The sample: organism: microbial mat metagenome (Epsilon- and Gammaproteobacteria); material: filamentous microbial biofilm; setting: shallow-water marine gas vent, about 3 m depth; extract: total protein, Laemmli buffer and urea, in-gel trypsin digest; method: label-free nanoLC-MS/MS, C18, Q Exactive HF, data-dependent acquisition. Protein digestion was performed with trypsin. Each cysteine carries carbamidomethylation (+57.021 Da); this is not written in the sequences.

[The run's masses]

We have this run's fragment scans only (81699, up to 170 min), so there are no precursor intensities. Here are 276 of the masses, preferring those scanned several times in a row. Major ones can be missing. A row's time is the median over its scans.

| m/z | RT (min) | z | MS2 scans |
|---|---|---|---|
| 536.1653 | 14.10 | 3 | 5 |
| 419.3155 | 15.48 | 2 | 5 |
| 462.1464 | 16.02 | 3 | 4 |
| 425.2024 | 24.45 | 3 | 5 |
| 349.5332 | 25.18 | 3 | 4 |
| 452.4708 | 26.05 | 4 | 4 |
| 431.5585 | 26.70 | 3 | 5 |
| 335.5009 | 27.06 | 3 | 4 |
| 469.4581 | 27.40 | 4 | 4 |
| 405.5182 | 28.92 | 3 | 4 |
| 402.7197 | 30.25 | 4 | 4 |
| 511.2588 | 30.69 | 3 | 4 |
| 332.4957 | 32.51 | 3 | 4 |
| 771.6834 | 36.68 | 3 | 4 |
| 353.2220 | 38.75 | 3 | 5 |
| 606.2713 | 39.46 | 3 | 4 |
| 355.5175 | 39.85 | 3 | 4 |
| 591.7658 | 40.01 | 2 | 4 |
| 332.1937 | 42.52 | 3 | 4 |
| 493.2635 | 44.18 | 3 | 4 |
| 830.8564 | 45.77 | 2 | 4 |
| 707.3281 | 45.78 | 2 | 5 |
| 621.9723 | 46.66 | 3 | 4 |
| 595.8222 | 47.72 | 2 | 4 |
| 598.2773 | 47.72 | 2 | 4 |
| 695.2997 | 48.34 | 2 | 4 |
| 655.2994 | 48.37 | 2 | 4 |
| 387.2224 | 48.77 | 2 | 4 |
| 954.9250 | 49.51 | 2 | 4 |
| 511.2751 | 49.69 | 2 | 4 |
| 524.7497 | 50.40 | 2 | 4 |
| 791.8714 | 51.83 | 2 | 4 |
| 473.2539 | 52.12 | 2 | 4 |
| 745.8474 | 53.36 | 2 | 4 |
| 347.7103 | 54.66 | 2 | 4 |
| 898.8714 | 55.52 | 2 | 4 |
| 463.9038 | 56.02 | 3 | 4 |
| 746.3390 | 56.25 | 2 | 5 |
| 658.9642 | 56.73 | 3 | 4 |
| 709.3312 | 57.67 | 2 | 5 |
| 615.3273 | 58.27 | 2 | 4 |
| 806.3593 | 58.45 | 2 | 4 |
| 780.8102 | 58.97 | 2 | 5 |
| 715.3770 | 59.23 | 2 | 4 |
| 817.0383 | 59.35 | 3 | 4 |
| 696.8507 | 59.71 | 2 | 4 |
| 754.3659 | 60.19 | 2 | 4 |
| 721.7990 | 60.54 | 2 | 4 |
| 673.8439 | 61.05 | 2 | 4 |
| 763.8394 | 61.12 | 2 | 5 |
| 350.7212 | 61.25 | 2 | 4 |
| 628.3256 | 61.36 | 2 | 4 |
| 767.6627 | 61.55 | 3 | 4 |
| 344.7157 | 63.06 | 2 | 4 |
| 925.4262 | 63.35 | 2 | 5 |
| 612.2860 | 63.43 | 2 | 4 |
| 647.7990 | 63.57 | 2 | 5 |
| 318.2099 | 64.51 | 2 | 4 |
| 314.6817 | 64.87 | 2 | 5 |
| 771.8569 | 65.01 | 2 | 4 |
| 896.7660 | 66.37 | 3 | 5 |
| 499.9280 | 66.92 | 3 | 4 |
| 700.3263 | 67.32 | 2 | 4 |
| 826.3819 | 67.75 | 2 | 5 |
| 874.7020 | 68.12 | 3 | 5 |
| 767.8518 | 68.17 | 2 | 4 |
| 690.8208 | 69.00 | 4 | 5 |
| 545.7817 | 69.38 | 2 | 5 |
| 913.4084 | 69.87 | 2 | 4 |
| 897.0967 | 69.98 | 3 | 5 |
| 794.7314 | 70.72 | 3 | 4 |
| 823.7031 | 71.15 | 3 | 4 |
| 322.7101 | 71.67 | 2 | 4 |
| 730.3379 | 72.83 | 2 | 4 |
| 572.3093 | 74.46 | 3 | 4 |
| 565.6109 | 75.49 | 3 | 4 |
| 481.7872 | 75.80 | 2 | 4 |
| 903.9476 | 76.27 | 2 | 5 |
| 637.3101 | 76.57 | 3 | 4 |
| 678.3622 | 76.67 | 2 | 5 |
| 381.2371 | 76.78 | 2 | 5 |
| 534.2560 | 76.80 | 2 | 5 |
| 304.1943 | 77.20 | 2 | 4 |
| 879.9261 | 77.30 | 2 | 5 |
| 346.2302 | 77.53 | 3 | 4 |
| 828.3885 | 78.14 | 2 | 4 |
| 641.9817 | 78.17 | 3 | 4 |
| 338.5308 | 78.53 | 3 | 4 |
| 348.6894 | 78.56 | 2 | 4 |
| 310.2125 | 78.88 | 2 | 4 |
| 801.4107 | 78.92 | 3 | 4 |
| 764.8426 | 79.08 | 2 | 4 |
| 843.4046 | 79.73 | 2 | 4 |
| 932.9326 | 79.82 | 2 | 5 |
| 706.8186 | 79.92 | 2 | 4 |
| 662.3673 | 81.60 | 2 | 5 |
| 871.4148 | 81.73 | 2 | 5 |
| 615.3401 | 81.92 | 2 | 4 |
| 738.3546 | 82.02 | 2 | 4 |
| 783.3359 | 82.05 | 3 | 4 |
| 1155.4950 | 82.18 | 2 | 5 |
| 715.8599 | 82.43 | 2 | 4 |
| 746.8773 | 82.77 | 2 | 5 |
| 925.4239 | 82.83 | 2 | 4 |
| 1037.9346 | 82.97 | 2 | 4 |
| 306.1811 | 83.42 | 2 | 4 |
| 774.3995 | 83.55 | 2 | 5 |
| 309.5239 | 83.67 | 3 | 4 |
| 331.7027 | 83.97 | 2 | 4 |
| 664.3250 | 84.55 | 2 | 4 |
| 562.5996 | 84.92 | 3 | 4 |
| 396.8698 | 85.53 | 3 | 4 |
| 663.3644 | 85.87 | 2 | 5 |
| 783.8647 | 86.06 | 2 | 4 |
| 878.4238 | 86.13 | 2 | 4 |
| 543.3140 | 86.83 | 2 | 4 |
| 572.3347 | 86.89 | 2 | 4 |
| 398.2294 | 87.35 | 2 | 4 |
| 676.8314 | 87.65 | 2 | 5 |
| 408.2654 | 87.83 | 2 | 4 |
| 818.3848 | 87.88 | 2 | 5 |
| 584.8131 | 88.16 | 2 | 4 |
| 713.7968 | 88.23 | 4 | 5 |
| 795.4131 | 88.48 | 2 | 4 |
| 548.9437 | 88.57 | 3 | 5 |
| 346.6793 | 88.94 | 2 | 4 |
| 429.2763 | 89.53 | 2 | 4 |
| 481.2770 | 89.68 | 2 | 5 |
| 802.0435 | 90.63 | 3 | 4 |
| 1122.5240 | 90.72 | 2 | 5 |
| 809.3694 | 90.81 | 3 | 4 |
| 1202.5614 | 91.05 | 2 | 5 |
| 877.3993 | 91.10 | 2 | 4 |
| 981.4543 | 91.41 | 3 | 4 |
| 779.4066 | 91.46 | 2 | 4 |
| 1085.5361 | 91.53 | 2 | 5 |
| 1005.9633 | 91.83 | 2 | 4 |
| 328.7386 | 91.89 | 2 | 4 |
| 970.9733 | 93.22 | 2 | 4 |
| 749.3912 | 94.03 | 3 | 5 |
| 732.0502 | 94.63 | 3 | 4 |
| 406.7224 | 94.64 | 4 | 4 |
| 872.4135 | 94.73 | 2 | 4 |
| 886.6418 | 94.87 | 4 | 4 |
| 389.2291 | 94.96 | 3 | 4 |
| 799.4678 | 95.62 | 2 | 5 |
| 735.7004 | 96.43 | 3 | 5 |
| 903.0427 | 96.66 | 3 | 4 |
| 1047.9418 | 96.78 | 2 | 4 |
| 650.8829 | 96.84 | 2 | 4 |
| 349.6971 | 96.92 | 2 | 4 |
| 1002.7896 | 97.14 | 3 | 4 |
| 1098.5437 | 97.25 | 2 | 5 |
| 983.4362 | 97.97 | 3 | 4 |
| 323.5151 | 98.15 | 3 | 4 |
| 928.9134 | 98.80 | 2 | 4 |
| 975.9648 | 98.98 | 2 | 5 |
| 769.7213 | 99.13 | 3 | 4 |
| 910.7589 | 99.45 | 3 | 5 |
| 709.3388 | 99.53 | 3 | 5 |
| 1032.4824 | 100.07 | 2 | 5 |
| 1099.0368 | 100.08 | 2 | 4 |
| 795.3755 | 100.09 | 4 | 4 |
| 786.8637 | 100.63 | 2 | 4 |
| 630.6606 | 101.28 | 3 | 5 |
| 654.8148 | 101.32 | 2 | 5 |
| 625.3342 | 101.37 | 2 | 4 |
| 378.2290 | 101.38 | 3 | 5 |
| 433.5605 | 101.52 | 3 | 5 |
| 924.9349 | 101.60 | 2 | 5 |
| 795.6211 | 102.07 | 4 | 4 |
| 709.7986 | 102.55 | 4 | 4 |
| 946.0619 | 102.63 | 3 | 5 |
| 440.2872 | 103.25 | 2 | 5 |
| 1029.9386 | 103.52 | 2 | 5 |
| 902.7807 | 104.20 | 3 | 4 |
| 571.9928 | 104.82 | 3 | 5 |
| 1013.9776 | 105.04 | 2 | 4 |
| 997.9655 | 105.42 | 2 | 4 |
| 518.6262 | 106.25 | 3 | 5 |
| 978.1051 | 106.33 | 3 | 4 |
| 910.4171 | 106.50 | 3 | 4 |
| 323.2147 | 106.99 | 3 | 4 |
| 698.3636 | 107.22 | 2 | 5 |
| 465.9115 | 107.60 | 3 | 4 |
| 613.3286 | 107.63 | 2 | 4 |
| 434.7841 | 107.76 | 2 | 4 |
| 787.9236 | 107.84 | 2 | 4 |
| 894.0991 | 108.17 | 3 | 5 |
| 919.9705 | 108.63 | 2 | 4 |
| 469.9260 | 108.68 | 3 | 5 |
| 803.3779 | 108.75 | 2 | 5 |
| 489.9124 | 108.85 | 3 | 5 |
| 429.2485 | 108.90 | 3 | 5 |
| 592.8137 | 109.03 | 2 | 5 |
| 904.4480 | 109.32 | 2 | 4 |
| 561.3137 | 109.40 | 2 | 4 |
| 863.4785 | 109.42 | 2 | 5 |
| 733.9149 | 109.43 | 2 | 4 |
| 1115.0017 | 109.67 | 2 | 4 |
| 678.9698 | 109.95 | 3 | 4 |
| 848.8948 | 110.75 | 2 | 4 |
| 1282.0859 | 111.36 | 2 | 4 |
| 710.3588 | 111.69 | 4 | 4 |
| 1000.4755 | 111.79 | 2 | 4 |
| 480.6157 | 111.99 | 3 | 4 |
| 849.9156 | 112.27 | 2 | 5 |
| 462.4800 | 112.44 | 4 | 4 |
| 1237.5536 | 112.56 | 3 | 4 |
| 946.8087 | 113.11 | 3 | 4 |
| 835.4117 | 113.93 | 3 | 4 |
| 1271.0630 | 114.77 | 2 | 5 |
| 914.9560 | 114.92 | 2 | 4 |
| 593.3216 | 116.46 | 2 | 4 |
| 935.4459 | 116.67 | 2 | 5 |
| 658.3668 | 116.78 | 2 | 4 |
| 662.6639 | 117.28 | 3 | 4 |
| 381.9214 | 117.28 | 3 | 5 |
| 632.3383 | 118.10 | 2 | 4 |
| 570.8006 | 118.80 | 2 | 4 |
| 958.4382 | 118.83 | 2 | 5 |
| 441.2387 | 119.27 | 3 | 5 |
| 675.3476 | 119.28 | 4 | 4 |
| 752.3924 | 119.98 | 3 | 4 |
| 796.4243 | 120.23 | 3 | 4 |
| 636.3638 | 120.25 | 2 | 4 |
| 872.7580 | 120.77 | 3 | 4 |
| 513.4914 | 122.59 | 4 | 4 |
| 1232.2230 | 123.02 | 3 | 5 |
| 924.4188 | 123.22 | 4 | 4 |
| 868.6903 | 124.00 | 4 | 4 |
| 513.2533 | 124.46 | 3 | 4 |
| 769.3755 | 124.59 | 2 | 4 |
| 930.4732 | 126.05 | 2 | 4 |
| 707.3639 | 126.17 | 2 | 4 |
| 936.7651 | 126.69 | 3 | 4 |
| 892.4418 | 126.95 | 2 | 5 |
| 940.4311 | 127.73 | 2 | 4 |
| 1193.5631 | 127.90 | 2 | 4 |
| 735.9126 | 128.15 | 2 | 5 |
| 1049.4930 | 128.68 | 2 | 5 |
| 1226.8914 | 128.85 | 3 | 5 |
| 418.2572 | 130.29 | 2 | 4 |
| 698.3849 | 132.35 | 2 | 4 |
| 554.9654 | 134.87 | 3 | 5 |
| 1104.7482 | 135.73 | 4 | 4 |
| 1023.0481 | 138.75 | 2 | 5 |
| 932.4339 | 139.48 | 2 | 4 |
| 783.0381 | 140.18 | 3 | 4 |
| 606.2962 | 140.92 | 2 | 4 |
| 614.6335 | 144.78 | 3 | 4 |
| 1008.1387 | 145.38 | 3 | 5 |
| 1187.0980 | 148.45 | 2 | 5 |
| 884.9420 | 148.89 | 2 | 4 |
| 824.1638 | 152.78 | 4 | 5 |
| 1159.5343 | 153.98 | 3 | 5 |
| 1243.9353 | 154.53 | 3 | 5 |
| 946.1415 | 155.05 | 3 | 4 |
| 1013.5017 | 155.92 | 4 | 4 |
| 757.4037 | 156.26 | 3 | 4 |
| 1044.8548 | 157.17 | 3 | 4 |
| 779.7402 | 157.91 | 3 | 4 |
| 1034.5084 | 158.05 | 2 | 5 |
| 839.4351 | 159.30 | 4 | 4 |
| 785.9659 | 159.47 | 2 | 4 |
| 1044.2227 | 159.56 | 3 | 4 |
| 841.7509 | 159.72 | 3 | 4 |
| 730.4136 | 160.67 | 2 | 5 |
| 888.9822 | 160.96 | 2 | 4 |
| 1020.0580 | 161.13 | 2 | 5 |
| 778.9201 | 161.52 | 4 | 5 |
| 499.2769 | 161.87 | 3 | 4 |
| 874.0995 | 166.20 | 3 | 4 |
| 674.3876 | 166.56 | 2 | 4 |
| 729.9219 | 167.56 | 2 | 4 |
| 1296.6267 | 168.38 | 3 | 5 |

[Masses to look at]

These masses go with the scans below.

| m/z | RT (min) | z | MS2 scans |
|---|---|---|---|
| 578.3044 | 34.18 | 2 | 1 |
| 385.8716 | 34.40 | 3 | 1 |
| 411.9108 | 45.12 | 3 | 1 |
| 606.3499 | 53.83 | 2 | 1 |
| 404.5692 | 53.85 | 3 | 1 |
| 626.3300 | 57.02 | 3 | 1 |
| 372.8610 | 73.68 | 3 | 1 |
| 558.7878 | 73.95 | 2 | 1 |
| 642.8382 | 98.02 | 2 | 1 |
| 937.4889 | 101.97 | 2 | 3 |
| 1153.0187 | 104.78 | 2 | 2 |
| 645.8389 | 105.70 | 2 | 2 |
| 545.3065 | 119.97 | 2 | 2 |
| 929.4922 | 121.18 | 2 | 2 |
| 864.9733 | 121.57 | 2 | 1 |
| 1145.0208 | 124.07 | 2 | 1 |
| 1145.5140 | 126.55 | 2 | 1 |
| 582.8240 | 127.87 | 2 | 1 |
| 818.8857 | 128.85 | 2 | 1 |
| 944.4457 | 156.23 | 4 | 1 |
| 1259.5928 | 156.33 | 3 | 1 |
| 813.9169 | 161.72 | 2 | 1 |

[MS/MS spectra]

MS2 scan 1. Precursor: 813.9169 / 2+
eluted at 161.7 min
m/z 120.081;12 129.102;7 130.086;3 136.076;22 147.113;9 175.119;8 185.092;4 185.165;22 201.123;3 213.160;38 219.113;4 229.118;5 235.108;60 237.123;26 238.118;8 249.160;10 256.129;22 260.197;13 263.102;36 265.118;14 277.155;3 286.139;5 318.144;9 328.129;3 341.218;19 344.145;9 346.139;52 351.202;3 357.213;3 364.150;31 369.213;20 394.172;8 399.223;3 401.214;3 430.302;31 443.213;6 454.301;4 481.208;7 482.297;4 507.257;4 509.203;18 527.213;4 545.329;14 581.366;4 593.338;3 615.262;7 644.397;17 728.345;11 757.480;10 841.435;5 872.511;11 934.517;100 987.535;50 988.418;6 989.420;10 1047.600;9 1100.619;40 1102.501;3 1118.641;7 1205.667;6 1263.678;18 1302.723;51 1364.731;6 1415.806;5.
Explained peaks: nothing assigned
Proposed sequence: unknown

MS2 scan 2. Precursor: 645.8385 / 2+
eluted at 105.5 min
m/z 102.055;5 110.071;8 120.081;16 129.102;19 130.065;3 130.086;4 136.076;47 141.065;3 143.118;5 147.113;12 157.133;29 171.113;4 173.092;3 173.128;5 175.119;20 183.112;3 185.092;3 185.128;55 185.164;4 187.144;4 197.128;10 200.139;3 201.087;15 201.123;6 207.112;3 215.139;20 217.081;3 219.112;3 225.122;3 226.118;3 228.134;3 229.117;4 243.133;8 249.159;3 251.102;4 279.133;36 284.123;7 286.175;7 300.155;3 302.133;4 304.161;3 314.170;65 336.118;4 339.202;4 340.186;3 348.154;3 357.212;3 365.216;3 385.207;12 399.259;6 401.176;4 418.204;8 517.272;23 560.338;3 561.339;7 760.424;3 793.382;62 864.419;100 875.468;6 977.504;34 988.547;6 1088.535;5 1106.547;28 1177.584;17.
Explained peaks:
m/z 175.119: y1
m/z 304.161: y2
m/z 418.204: y3
m/z 517.272: y4
m/z 793.382: y6
m/z 864.419: y7
m/z 977.504: y8
m/z 1106.547: y9
m/z 1177.584: y10
m/z 185.128: b2
m/z 314.170: b3
m/z 401.176: y3-17
m/z 1088.535: y9-18
m/z 157.133: a2
m/z 286.175: a3
m/z 173.092: int AE-28
m/z 201.087: int AE
m/z 201.123: int EV-28
m/z 215.139: int EI-28
m/z 219.112: int AF
m/z 225.122: int EI-18
m/z 229.117: int EV
m/z 243.133: int EI
m/z 348.154: int AFE
m/z 385.207: int AEIA
m/z 102.055: immonium E
m/z 120.081: immonium F
Proposed sequence: IAEIAFEVNER
Est. probability: 99%
Other contenders: none

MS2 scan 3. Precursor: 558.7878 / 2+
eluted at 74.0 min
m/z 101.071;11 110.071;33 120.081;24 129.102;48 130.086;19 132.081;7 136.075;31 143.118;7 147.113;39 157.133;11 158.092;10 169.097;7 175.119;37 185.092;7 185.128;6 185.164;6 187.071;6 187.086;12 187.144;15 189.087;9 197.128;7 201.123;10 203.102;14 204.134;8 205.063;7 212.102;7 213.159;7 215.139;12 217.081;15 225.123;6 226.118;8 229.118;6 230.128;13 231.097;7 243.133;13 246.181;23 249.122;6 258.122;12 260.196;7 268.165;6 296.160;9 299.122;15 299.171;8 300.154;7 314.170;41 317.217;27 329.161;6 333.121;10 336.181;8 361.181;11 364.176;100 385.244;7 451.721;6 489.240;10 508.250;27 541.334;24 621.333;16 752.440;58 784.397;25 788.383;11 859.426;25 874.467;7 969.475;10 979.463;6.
Explained peaks:
m/z 147.113: y1
m/z 260.196: y2
m/z 317.217: y3
m/z 217.081: b2
m/z 129.102: y1-18
m/z 130.086: y1-17
m/z 189.087: a2
m/z 110.071: immonium H
m/z 120.081: immonium F
Proposed sequence: SELAHFDGLK
Est. probability: 90%
Other contenders: none

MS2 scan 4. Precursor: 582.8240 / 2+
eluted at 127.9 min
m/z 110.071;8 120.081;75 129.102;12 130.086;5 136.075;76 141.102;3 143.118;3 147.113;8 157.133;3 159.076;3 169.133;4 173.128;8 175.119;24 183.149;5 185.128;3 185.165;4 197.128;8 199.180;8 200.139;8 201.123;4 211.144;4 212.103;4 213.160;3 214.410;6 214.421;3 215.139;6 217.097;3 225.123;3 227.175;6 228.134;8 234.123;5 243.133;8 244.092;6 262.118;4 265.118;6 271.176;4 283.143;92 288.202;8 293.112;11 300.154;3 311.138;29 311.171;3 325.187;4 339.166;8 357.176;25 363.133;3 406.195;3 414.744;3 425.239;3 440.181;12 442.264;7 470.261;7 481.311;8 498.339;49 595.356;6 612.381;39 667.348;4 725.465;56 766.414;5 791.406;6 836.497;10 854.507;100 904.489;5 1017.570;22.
Explained peaks:
m/z 175.119: y1
m/z 288.202: y2
m/z 498.339: y4
m/z 612.381: y5
m/z 725.465: y6
m/z 854.507: y7
m/z 1017.570: y8
m/z 311.138: b2
m/z 440.181: b3
m/z 271.176: y2-17
m/z 481.311: y4-17
m/z 595.356: y5-17
m/z 836.497: y7-18
m/z 283.143: a2
m/z 183.149: int PI-28
m/z 199.180: int IL-28
m/z 200.139: int LN-28
m/z 211.144: int PI
m/z 212.103: int NP
m/z 215.139: int EL-28
m/z 225.123: int EL-18
m/z 227.175: int IL
m/z 228.134: int LN
m/z 243.133: int EL
m/z 265.118: int YE-28
m/z 293.112: int YE
m/z 325.187: int LNP
m/z 339.166: int ELN-18
m/z 357.176: int ELN
m/z 406.195: int YEL
m/z 120.081: immonium F
m/z 136.075: immonium Y
Proposed sequence: FYELNPILR
Est. probability: 99%
Other contenders: none

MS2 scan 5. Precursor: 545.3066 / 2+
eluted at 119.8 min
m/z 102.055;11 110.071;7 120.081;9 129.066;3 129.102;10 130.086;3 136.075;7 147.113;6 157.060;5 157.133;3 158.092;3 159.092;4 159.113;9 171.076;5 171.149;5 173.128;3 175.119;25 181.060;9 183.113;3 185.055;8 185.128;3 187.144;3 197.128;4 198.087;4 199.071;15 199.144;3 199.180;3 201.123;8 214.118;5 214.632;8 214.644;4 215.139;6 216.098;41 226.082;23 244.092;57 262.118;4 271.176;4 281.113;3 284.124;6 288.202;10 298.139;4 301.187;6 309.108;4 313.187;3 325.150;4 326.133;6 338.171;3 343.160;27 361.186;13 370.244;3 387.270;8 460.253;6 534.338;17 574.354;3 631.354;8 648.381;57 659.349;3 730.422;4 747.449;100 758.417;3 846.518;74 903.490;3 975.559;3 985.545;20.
Explained peaks:
m/z 175.119: y1
m/z 288.202: y2
m/z 387.270: y3
m/z 534.338: y4
m/z 648.381: y5
m/z 747.449: y6
m/z 846.518: y7
m/z 975.559: y8
m/z 244.092: b2
m/z 343.160: b3
m/z 158.092: y1-17
m/z 271.176: y2-17
m/z 370.244: y3-17
m/z 631.354: y5-17
m/z 730.422: y6-17
m/z 226.082: b2-18
m/z 325.150: b3-18
m/z 326.133: b3-17
m/z 216.098: a2
m/z 171.149: int VV-28
m/z 199.144: int VV
m/z 214.118: int VN
m/z 262.118: int NF
m/z 313.187: int VVN
m/z 361.186: int VNF
m/z 460.253: int VVNF
m/z 102.055: immonium E
m/z 120.081: immonium F
Proposed sequence: NEVVNFVLR
Est. probability: 99%
Other contenders: none

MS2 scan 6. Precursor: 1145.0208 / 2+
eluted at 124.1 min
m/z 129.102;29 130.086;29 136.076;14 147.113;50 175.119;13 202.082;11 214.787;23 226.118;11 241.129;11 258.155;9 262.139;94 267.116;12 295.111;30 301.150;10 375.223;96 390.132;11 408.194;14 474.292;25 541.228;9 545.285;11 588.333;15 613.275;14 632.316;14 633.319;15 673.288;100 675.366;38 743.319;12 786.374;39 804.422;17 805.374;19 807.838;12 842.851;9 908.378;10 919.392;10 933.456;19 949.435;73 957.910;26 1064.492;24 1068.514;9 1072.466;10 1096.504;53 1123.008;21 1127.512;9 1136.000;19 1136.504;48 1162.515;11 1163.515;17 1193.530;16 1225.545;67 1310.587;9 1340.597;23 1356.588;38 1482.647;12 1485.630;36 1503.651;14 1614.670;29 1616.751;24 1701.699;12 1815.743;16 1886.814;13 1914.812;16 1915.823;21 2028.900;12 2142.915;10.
Explained peaks:
m/z 147.113: y1
m/z 262.139: y2
m/z 375.223: y3
m/z 474.292: y4
m/z 588.333: y5
m/z 675.366: y6
m/z 933.456: y8
m/z 1064.492: y9
m/z 1193.530: y10
m/z 1340.597: y11
m/z 1503.651: y12
m/z 1616.751: y13
m/z 258.155: b2
m/z 673.288: b6
m/z 786.374: b7
m/z 949.435: b8
m/z 1096.504: b9
m/z 1225.545: b10
m/z 613.275: b10^2
m/z 1356.588: b11
m/z 1485.630: b12
m/z 743.319: b12^2
m/z 1614.670: b13
m/z 807.838: b13^2
m/z 1701.699: b14
m/z 1815.743: b15
m/z 908.378: b15^2
m/z 1914.812: b16
m/z 957.910: b16^2
m/z 2142.915: b18
m/z 129.102: y1-18
m/z 130.086: y1-17
m/z 241.129: b2-17
m/z 1068.514: a9
m/z 1886.814: a16
m/z 1136.504: parent-17^2
m/z 202.082: int SN
m/z 301.150: int SNV
m/z 390.132: int EME
m/z 136.076: immonium Y
m/z 1915.823: b16 iso1
Proposed sequence: TREGNDLYFEMEESNVLDK
Est. probability: 99%
Other contenders: none

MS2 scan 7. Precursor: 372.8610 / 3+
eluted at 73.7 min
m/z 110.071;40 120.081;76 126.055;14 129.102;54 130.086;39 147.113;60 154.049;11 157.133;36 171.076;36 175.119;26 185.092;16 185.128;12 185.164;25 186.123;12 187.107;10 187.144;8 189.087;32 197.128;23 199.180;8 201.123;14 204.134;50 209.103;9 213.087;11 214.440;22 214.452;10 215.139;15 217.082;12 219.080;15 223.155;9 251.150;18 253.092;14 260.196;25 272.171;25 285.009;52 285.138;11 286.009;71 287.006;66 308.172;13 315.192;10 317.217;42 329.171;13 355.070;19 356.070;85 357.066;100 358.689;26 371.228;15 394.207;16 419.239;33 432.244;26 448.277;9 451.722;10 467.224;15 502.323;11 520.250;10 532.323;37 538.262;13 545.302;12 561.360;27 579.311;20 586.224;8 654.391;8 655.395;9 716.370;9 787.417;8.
The same neutral mass as scan 3, in a different charge state and at about the same time. Shared peaks include that scan's b2, y1, y2 and y3.
Explained peaks:
m/z 147.113: y1
m/z 260.196: y2
m/z 317.217: y3
m/z 432.244: y4
m/z 579.311: y5
m/z 716.370: y6
m/z 358.689: y6^2
m/z 394.207: y7^2
m/z 217.082: b2
m/z 538.262: b5
m/z 129.102: y1-18
m/z 130.086: y1-17
m/z 520.250: b5-18
m/z 189.087: a2
m/z 110.071: immonium H
m/z 120.081: immonium F
Proposed sequence: SELAHFDGLK
Est. probability: 99%
Other contenders: none

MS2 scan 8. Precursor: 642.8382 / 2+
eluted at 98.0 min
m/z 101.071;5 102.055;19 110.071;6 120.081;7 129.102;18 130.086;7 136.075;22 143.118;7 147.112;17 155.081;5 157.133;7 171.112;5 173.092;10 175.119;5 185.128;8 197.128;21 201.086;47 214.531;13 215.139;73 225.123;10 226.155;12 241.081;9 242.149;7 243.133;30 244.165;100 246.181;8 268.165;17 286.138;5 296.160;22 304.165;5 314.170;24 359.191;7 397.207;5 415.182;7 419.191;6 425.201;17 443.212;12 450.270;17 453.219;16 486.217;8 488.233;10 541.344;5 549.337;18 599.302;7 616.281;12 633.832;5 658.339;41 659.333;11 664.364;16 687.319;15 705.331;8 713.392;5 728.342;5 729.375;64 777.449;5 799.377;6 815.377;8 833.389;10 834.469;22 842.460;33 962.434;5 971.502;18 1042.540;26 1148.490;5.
Explained peaks:
m/z 147.112: y1
m/z 244.165: y2
m/z 359.191: y3
m/z 488.233: y4
m/z 658.339: y6
m/z 729.375: y7
m/z 842.460: y8
m/z 971.502: y9
m/z 1042.540: y10
m/z 243.133: b2
m/z 314.170: b3
m/z 443.212: b4
m/z 129.102: y1-18
m/z 130.086: y1-17
m/z 226.155: y2-18
m/z 225.123: b2-18
m/z 296.160: b3-18
m/z 425.201: b4-18
m/z 102.055: a1
m/z 215.139: a2
m/z 633.832: parent-18^2
m/z 143.118: int GI-28
m/z 157.133: int LA-28
m/z 171.112: int GI
m/z 173.092: int AE-28
m/z 185.128: int LA
m/z 201.086: int AE
m/z 242.149: int IAG
m/z 415.182: int GIED
Proposed sequence: ELAEIAGIEDPK
Est. probability: 99%
Other contenders: none

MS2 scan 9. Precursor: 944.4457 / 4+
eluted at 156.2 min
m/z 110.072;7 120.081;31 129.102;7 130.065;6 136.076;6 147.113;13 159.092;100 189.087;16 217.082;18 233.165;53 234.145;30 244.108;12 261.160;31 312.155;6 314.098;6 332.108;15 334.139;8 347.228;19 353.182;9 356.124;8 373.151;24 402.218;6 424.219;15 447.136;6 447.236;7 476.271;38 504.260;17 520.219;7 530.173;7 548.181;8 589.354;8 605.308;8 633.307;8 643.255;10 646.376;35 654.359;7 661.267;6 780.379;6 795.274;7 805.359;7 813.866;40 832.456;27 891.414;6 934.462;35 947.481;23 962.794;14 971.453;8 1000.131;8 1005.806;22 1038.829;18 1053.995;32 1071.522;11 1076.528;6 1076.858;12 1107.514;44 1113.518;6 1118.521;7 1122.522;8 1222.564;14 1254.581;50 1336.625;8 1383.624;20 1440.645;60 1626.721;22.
Explained peaks:
m/z 934.462: y8
m/z 1071.522: y9
m/z 1053.995: y17^2
m/z 1122.522: y18^2
m/z 217.082: b2
m/z 332.108: b3
m/z 1113.518: y18-18^2
m/z 314.098: b3-18
m/z 189.087: a2
m/z 504.260: int WFVA
m/z 110.072: immonium H
m/z 120.081: immonium F
m/z 159.092: immonium W
Proposed sequence: SEDGNLVETVEIEDHPWFVACQFHPEFTSTPR picked at isotope +1
Est. probability: 55%
Other contenders: SEDGN(+0.98)LVETVEIEDHPWFVACQFHPEFTSTPR (confidence 5%); none of these (confidence 40%)
Deamidation and a 13C precursor both add about 1 Da.

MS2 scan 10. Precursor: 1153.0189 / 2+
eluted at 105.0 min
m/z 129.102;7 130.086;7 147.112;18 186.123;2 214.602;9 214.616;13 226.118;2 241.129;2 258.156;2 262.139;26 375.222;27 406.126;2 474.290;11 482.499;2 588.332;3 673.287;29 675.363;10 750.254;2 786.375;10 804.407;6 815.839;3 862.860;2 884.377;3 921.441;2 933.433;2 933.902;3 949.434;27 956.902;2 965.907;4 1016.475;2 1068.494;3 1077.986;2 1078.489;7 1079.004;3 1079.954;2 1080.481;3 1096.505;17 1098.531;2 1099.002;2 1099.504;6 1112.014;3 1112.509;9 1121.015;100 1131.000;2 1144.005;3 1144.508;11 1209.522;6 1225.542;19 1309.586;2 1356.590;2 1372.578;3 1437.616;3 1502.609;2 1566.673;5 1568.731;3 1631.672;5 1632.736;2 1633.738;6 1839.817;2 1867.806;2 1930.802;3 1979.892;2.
Against scan 6, the neutral mass is about 16.00 Da heavier. Recurring here: that scan's b9, b10, y1, y2, y3, y4, y5 and y6. Moved by the same mass, divided by the ion's charge: scan 6's b11 to 1372.578, b13^2 to 815.839, b16 to 1930.802, b16^2 to 965.907, y9 to 1080.481.
Explained peaks:
m/z 147.112: y1
m/z 262.139: y2
m/z 375.222: y3
m/z 474.290: y4
m/z 588.332: y5
m/z 675.363: y6
m/z 804.407: y7
m/z 1080.481: y9
m/z 1209.522: y10
m/z 1356.590: y11
m/z 1632.736: y13
m/z 258.156: b2
m/z 673.287: b6
m/z 786.375: b7
m/z 949.434: b8
m/z 1096.505: b9
m/z 1225.542: b10
m/z 1372.578: b11
m/z 815.839: b13^2
m/z 1930.802: b16
m/z 965.907: b16^2
m/z 1079.954: b18^2
m/z 129.102: y1-18
m/z 130.086: y1-17
m/z 241.129: b2-17
m/z 1078.489: b9-18
m/z 1437.616: b12-64
m/z 1566.673: b13-64
m/z 956.902: b16-18^2
m/z 1979.892: b17-64
m/z 921.441: a8
m/z 1121.015: parent-64^2
m/z 1144.005: parent-18^2
m/z 1144.508: parent-17^2
m/z 406.126: int EM(+15.99)E
Proposed sequence: TREGNDLYFEM(+15.99)EESNVLDK
Est. probability: 99%
Other contenders: none

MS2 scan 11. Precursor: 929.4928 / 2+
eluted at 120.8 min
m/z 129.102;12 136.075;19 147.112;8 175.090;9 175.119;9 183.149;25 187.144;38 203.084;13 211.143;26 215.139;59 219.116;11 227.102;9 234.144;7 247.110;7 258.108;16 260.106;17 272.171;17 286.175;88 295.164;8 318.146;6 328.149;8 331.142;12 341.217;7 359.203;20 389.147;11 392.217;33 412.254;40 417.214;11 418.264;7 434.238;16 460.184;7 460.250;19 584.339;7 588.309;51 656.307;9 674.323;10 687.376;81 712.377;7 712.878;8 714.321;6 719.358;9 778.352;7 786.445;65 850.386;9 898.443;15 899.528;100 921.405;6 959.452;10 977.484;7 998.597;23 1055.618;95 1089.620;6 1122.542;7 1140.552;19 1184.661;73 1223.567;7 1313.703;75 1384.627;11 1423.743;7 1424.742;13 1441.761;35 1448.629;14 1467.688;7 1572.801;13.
Explained peaks: nothing assigned
Proposed sequence: no reliable match

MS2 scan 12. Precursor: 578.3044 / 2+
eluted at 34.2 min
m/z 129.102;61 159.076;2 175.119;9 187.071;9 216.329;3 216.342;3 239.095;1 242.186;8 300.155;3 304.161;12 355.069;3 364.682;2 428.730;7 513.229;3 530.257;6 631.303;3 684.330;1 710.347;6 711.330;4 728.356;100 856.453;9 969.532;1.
Explained peaks:
m/z 175.119: y1
m/z 304.161: y2
m/z 530.257: y4
m/z 631.303: y5
m/z 728.356: y6
m/z 364.682: y6^2
m/z 856.453: y7
m/z 428.730: y7^2
m/z 969.532: y8
m/z 187.071: b2
m/z 300.155: b3
m/z 513.229: y4-17
m/z 710.347: y6-18
m/z 711.330: y6-17
m/z 159.076: a2
m/z 242.186: int IK
Proposed sequence: GEIKPTPEER
Est. probability: 99%
Other contenders: none

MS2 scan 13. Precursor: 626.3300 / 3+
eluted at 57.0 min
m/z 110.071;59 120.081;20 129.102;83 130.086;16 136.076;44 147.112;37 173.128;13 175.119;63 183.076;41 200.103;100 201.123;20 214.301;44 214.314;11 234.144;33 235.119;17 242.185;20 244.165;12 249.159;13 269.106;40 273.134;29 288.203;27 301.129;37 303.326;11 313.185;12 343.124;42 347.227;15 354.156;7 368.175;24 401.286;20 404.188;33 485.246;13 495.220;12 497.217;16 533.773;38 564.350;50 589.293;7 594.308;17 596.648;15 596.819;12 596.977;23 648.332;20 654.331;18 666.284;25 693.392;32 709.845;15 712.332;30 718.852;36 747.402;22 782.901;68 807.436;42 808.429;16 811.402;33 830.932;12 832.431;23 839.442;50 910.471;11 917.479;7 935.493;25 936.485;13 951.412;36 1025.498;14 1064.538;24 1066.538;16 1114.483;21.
Explained peaks:
m/z 175.119: y1
m/z 288.203: y2
m/z 401.286: y3
m/z 564.350: y4
m/z 693.392: y5
m/z 807.436: y6
m/z 935.493: y7
m/z 1064.538: y8
m/z 596.819: y9^2
m/z 654.331: y10^2
m/z 718.852: y11^2
m/z 782.901: y12^2
m/z 839.442: y13^2
m/z 200.103: b2
m/z 313.185: b3
m/z 917.479: y7-18
m/z 709.845: y11-18^2
m/z 830.932: y13-17^2
m/z 183.076: b2-17
m/z 136.076: immonium Y
Proposed sequence: AQLKEDKEQNEYLLR
Est. probability: 99%
Other contenders: none

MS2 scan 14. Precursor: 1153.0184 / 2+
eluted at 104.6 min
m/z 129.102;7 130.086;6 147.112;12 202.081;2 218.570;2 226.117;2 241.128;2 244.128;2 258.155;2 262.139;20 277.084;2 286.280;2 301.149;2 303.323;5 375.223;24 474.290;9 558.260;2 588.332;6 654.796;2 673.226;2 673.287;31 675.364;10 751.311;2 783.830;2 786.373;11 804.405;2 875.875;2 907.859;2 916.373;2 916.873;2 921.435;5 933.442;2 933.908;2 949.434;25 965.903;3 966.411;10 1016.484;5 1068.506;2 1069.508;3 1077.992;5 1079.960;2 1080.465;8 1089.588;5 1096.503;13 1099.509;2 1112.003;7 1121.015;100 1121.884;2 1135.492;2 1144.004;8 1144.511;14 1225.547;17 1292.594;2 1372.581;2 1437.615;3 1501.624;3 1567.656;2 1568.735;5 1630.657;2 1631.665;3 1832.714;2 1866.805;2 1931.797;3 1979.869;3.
The same precursor as scan 10 and at about the same time. Recurring here: scan 10's b18^2, y1, y2, y3, y4, y5, y6 and y7.
Explained peaks:
m/z 147.112: y1
m/z 262.139: y2
m/z 375.223: y3
m/z 474.290: y4
m/z 588.332: y5
m/z 675.364: y6
m/z 804.405: y7
m/z 933.442: y8
m/z 258.155: b2
m/z 558.260: b5
m/z 673.287: b6
m/z 786.373: b7
m/z 949.434: b8
m/z 1096.503: b9
m/z 1225.547: b10
m/z 1372.581: b11
m/z 1501.624: b12
m/z 751.311: b12^2
m/z 1630.657: b13
m/z 916.373: b15^2
m/z 965.903: b16^2
m/z 1079.960: b18^2
m/z 129.102: y1-18
m/z 130.086: y1-17
m/z 244.128: y2-18
m/z 1016.484: y9-64
m/z 1292.594: y11-64
m/z 1568.735: y13-64
m/z 241.128: b2-17
m/z 1437.615: b12-64
m/z 907.859: b15-17^2
m/z 1866.805: b16-64
m/z 921.435: a8
m/z 1068.506: a9
m/z 1121.015: parent-64^2
m/z 1144.004: parent-18^2
m/z 1144.511: parent-17^2
m/z 202.081: int SN
m/z 277.084: int EM(+15.99)
m/z 301.149: int SNV
m/z 916.873: b15^2 iso1
m/z 1069.508: a9 iso1
m/z 1631.665: b13 iso1
Proposed sequence: TREGNDLYFEM(+15.99)EESNVLDK
Est. probability: 99%
Other contenders: none

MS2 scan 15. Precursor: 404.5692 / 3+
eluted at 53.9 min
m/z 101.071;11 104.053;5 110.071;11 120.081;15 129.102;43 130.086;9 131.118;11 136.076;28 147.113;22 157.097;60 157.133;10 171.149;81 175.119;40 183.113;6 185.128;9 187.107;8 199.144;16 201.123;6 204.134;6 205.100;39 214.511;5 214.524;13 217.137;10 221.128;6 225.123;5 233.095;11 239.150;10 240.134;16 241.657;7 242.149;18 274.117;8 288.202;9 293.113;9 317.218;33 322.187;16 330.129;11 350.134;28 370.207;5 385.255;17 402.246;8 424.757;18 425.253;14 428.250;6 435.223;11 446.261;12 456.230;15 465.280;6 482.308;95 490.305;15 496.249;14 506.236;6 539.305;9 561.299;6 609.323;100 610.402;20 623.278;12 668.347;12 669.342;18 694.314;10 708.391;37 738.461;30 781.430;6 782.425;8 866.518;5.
Explained peaks:
m/z 175.119: y1
m/z 288.202: y2
m/z 385.255: y3
m/z 482.308: y4
m/z 241.657: y4^2
m/z 610.402: y5
m/z 738.461: y6
m/z 866.518: y7
m/z 490.305: y8^2
m/z 233.095: b2
m/z 465.280: y4-17
m/z 425.253: y7-17^2
m/z 456.230: b4-18
m/z 205.100: a2
m/z 370.207: int LQQ
m/z 101.071: immonium Q
m/z 104.053: immonium M
Proposed sequence: TMLQQKPPIR
Est. probability: 99%
Other contenders: none

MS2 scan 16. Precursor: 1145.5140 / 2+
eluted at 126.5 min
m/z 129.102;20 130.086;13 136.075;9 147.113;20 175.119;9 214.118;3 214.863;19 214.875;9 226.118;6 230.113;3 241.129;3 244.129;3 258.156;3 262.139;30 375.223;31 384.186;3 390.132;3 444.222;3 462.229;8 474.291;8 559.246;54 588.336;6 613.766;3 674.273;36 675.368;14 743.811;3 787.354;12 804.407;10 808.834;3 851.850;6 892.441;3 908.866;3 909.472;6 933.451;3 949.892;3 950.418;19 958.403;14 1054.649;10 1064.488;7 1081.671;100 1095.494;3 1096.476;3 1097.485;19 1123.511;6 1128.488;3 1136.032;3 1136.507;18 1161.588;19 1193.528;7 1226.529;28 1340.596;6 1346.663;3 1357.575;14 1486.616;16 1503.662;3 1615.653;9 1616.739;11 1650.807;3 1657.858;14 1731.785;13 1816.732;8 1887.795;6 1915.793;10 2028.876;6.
Against scan 6, this peptide measures about 0.99 Da heavier. Shared peaks include scan 6's y5, y6, y8, y9, y10, y11, y12 and y13. Shifted by that mass: scan 6's b6 to 674.273, b7 to 787.354, b8 to 950.418, b9 to 1097.485, b10 to 1226.529.
Explained peaks:
m/z 147.113: y1
m/z 262.139: y2
m/z 375.223: y3
m/z 474.291: y4
m/z 588.336: y5
m/z 675.368: y6
m/z 804.407: y7
m/z 933.451: y8
m/z 1064.488: y9
m/z 1193.528: y10
m/z 1340.596: y11
m/z 1503.662: y12
m/z 1616.739: y13
m/z 1731.785: y14
m/z 258.156: b2
m/z 444.222: b4
m/z 559.246: b5
m/z 674.273: b6
m/z 787.354: b7
m/z 950.418: b8
m/z 1097.485: b9
m/z 1226.529: b10
m/z 613.766: b10^2
m/z 1357.575: b11
m/z 1486.616: b12
m/z 743.811: b12^2
m/z 1615.653: b13
m/z 851.850: b14^2
m/z 1816.732: b15
m/z 908.866: b15^2
m/z 1915.793: b16
m/z 958.403: b16^2
m/z 2028.876: b17
m/z 129.102: y1-18
m/z 130.086: y1-17
m/z 244.129: y2-18
m/z 241.129: b2-17
m/z 949.892: b16-17^2
m/z 1887.795: a16
m/z 1136.507: parent-18^2
m/z 214.118: int NV
m/z 390.132: int EME
m/z 136.075: immonium Y
Proposed sequence: TREGN(+0.98)DLYFEMEESNVLDK
Est. probability: 99%
Other contenders: none

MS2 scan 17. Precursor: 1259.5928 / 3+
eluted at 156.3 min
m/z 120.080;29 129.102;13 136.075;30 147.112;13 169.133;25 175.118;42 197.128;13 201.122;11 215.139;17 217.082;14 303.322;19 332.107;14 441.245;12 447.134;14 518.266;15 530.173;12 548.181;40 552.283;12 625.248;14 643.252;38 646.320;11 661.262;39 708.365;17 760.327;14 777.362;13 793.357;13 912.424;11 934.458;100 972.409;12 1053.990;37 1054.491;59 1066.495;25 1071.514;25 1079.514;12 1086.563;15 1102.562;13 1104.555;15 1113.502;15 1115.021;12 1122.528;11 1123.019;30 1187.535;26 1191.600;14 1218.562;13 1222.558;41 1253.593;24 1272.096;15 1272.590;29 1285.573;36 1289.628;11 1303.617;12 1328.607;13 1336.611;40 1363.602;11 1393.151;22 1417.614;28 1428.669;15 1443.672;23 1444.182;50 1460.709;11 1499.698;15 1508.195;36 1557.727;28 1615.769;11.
Explained peaks:
m/z 175.118: y1
m/z 708.365: y6
m/z 934.458: y8
m/z 1071.514: y9
m/z 912.424: y15^2
m/z 1053.990: y17^2
m/z 1122.528: y18^2
m/z 217.082: b2
m/z 332.107: b3
m/z 1054.491: y9-17
m/z 120.080: immonium F
Proposed sequence: SEDGNLVETVEIEDHPWFVACQFHPEFTSTPR picked at isotope +3
Est. probability: 80%
Other contenders: SEDGN(+0.98)LVETVEIEDHPWFVACQFHPEFTSTPR picked at isotope +2 (confidence 5%)
Deamidation and a 13C precursor both add about 1 Da.

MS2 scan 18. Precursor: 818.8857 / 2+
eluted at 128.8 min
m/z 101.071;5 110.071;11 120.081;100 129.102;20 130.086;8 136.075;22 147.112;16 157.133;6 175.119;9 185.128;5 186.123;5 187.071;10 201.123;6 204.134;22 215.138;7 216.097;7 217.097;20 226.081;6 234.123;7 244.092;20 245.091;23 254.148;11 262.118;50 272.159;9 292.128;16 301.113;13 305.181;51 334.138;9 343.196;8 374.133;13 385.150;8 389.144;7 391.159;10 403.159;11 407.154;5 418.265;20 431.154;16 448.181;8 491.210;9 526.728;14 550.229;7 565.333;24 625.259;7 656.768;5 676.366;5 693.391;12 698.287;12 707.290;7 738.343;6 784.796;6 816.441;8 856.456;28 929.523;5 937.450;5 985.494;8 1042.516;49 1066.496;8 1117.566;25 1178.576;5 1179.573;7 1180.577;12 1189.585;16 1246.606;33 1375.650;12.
Explained peaks: nothing assigned
Proposed sequence: none found

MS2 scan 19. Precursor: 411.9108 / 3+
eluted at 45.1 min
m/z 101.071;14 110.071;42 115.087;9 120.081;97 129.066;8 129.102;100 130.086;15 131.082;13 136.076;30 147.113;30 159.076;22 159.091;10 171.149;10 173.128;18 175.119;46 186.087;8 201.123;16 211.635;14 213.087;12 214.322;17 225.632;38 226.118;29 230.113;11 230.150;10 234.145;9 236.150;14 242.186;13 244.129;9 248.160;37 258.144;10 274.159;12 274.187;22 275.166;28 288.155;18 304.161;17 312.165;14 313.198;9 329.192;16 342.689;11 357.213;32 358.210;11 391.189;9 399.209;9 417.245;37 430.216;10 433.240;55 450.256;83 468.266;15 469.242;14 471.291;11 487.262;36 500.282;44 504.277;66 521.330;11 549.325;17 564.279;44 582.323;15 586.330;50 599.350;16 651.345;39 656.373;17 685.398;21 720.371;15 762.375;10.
Explained peaks:
m/z 175.119: y1
m/z 329.192: y3
m/z 487.262: y5
m/z 586.330: y6
m/z 685.398: y7
m/z 313.198: b3
m/z 450.256: b4
m/z 225.632: b4^2
m/z 549.325: b5
m/z 275.166: b5^2
m/z 312.165: y3-17
m/z 521.330: a5
m/z 258.144: int VGT
m/z 357.213: int VVGT
m/z 110.071: immonium H
Proposed sequence: RGVHVVVGTPGR
Est. probability: 98%
Other contenders: none

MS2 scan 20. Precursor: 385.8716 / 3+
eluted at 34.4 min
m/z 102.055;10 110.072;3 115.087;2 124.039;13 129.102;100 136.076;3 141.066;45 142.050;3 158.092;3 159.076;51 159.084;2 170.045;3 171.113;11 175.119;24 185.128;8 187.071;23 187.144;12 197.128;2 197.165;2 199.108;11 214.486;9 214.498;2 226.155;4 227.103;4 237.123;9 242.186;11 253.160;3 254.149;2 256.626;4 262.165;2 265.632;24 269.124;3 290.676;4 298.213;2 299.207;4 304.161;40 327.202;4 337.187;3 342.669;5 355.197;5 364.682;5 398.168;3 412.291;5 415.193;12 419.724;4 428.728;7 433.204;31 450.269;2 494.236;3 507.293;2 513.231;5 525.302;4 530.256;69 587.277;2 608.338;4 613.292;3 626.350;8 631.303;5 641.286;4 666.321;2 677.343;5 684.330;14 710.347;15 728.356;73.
The same neutral mass as scan 12, at another charge and at about the same time. The peaks in common include scan 12's b2, y1, y2, y4, y5, y6, y6^2 and y7^2.
Explained peaks:
m/z 175.119: y1
m/z 304.161: y2
m/z 433.204: y3
m/z 530.256: y4
m/z 265.632: y4^2
m/z 631.303: y5
m/z 728.356: y6
m/z 364.682: y6^2
m/z 428.728: y7^2
m/z 187.071: b2
m/z 525.302: b5
m/z 626.350: b6
m/z 158.092: y1-17
m/z 415.193: y3-18
m/z 513.231: y4-17
m/z 256.626: y4-18^2
m/z 613.292: y5-18
m/z 710.347: y6-18
m/z 419.724: y7-18^2
m/z 507.293: b5-18
m/z 254.149: b5-18^2
m/z 608.338: b6-18
m/z 159.076: a2
m/z 171.113: int PT-28
m/z 199.108: int PT
m/z 226.155: int KP
m/z 227.103: int PE
m/z 242.186: int IK
m/z 327.202: int KPT
m/z 102.055: immonium E
Proposed sequence: GEIKPTPEER
Est. probability: 99%
Other contenders: none

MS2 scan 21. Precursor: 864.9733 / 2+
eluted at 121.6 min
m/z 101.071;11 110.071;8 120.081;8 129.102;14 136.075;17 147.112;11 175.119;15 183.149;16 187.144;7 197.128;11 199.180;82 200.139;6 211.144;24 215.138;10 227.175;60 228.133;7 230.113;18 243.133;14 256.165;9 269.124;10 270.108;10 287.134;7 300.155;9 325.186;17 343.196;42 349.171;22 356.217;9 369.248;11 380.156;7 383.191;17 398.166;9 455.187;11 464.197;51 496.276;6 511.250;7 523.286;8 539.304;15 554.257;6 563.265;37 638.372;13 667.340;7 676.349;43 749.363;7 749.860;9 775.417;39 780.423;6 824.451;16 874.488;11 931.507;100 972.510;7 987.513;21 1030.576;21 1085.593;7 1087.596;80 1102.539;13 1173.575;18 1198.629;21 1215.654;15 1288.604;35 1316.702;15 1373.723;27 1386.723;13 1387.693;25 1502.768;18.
Explained peaks:
m/z 147.112: y1
m/z 349.171: y3
m/z 464.197: y4
m/z 563.265: y5
m/z 676.349: y6
m/z 775.417: y7
m/z 874.488: y8
m/z 931.507: y9
m/z 1030.576: y10
m/z 1087.596: y11
m/z 1215.654: y12
m/z 1316.702: y13
m/z 1373.723: y14
m/z 1502.768: y15
m/z 227.175: b2
m/z 356.217: b3
m/z 129.102: y1-18
m/z 1198.629: y12-17
m/z 496.276: b5-18
m/z 780.423: b8-18
m/z 199.180: a2
m/z 215.138: int IE-28
m/z 230.113: int TQ
m/z 243.133: int IE
m/z 256.165: int VGV
m/z 269.124: int GTQ-18
m/z 287.134: int GTQ
m/z 300.155: int IEG
m/z 369.248: int GVVL
m/z 101.071: immonium Q
Proposed sequence: IIEGTQGVGVVLVDSDK
Est. probability: 50%
Other contenders: ILEGTQGVGVVLVDSDK (confidence 50%)
The I/L forms fit the peaks equally well.

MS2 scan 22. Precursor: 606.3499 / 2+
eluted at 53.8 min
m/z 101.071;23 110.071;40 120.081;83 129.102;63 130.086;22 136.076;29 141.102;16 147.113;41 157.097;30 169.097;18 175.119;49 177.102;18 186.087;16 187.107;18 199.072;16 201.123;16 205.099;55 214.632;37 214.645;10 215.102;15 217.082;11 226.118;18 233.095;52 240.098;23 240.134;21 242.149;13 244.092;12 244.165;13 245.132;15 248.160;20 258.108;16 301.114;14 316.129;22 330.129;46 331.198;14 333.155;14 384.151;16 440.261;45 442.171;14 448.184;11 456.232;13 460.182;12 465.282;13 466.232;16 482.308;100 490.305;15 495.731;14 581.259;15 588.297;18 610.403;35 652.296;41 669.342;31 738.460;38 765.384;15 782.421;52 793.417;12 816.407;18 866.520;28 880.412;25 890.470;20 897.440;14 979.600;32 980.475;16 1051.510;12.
The same neutral mass as scan 15, at another charge and at about the same time. The peaks in common include that scan's b2, y1, y4, y5, y6, y7 and y8^2.
Explained peaks:
m/z 175.119: y1
m/z 482.308: y4
m/z 610.403: y5
m/z 738.460: y6
m/z 866.520: y7
m/z 979.600: y8
m/z 490.305: y8^2
m/z 233.095: b2
m/z 465.282: y4-17
m/z 456.232: b4-18
m/z 205.099: a2
m/z 101.071: immonium Q
Proposed sequence: TMLQQKPPIR
Est. probability: 99%
Other contenders: none

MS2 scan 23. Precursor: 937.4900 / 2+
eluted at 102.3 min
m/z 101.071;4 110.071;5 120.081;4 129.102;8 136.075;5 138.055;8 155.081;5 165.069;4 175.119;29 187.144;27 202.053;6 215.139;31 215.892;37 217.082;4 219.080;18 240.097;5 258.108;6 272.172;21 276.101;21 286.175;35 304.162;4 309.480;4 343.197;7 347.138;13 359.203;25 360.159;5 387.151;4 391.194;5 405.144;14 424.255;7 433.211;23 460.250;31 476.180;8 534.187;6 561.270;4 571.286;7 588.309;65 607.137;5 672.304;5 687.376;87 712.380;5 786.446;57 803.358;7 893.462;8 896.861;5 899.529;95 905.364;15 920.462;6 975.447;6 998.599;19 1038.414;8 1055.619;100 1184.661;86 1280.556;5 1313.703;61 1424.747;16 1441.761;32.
Explained peaks: nothing assigned
Proposed sequence: no confident match

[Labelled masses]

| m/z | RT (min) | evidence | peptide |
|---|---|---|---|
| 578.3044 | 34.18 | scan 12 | GEIKPTPEER |
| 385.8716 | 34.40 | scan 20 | GEIKPTPEER |
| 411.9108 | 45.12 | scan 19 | RGVHVVVGTPGR |
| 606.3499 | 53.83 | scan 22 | TMLQQKPPIR |
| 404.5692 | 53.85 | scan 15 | TMLQQKPPIR |
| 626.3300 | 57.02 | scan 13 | AQLKEDKEQNEYLLR |
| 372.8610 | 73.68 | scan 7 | SELAHFDGLK |
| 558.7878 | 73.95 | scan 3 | SELAHFDGLK |
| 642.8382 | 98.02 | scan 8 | ELAEIAGIEDPK |
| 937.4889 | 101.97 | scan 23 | unassigned |
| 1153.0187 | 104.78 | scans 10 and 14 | TREGNDLYFEM(+15.99)EESNVLDK |
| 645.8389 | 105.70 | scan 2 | IAEIAFEVNER |
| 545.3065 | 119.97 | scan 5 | NEVVNFVLR |
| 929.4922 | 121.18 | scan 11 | unassigned |
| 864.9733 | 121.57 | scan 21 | IIEGTQGVGVVLVDSDK (I or L uncertain) |
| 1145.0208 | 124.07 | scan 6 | TREGNDLYFEMEESNVLDK |
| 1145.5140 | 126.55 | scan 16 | TREGN(+0.98)DLYFEMEESNVLDK |
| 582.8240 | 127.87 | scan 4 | FYELNPILR |
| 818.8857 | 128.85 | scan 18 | unassigned |
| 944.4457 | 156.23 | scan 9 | SEDGNLVETVEIEDHPWFVACQFHPEFTSTPR picked at isotope +1 (uncertain) |
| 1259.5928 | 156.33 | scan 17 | SEDGNLVETVEIEDHPWFVACQFHPEFTSTPR picked at isotope +3 (uncertain) |
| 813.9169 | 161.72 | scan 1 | unassigned |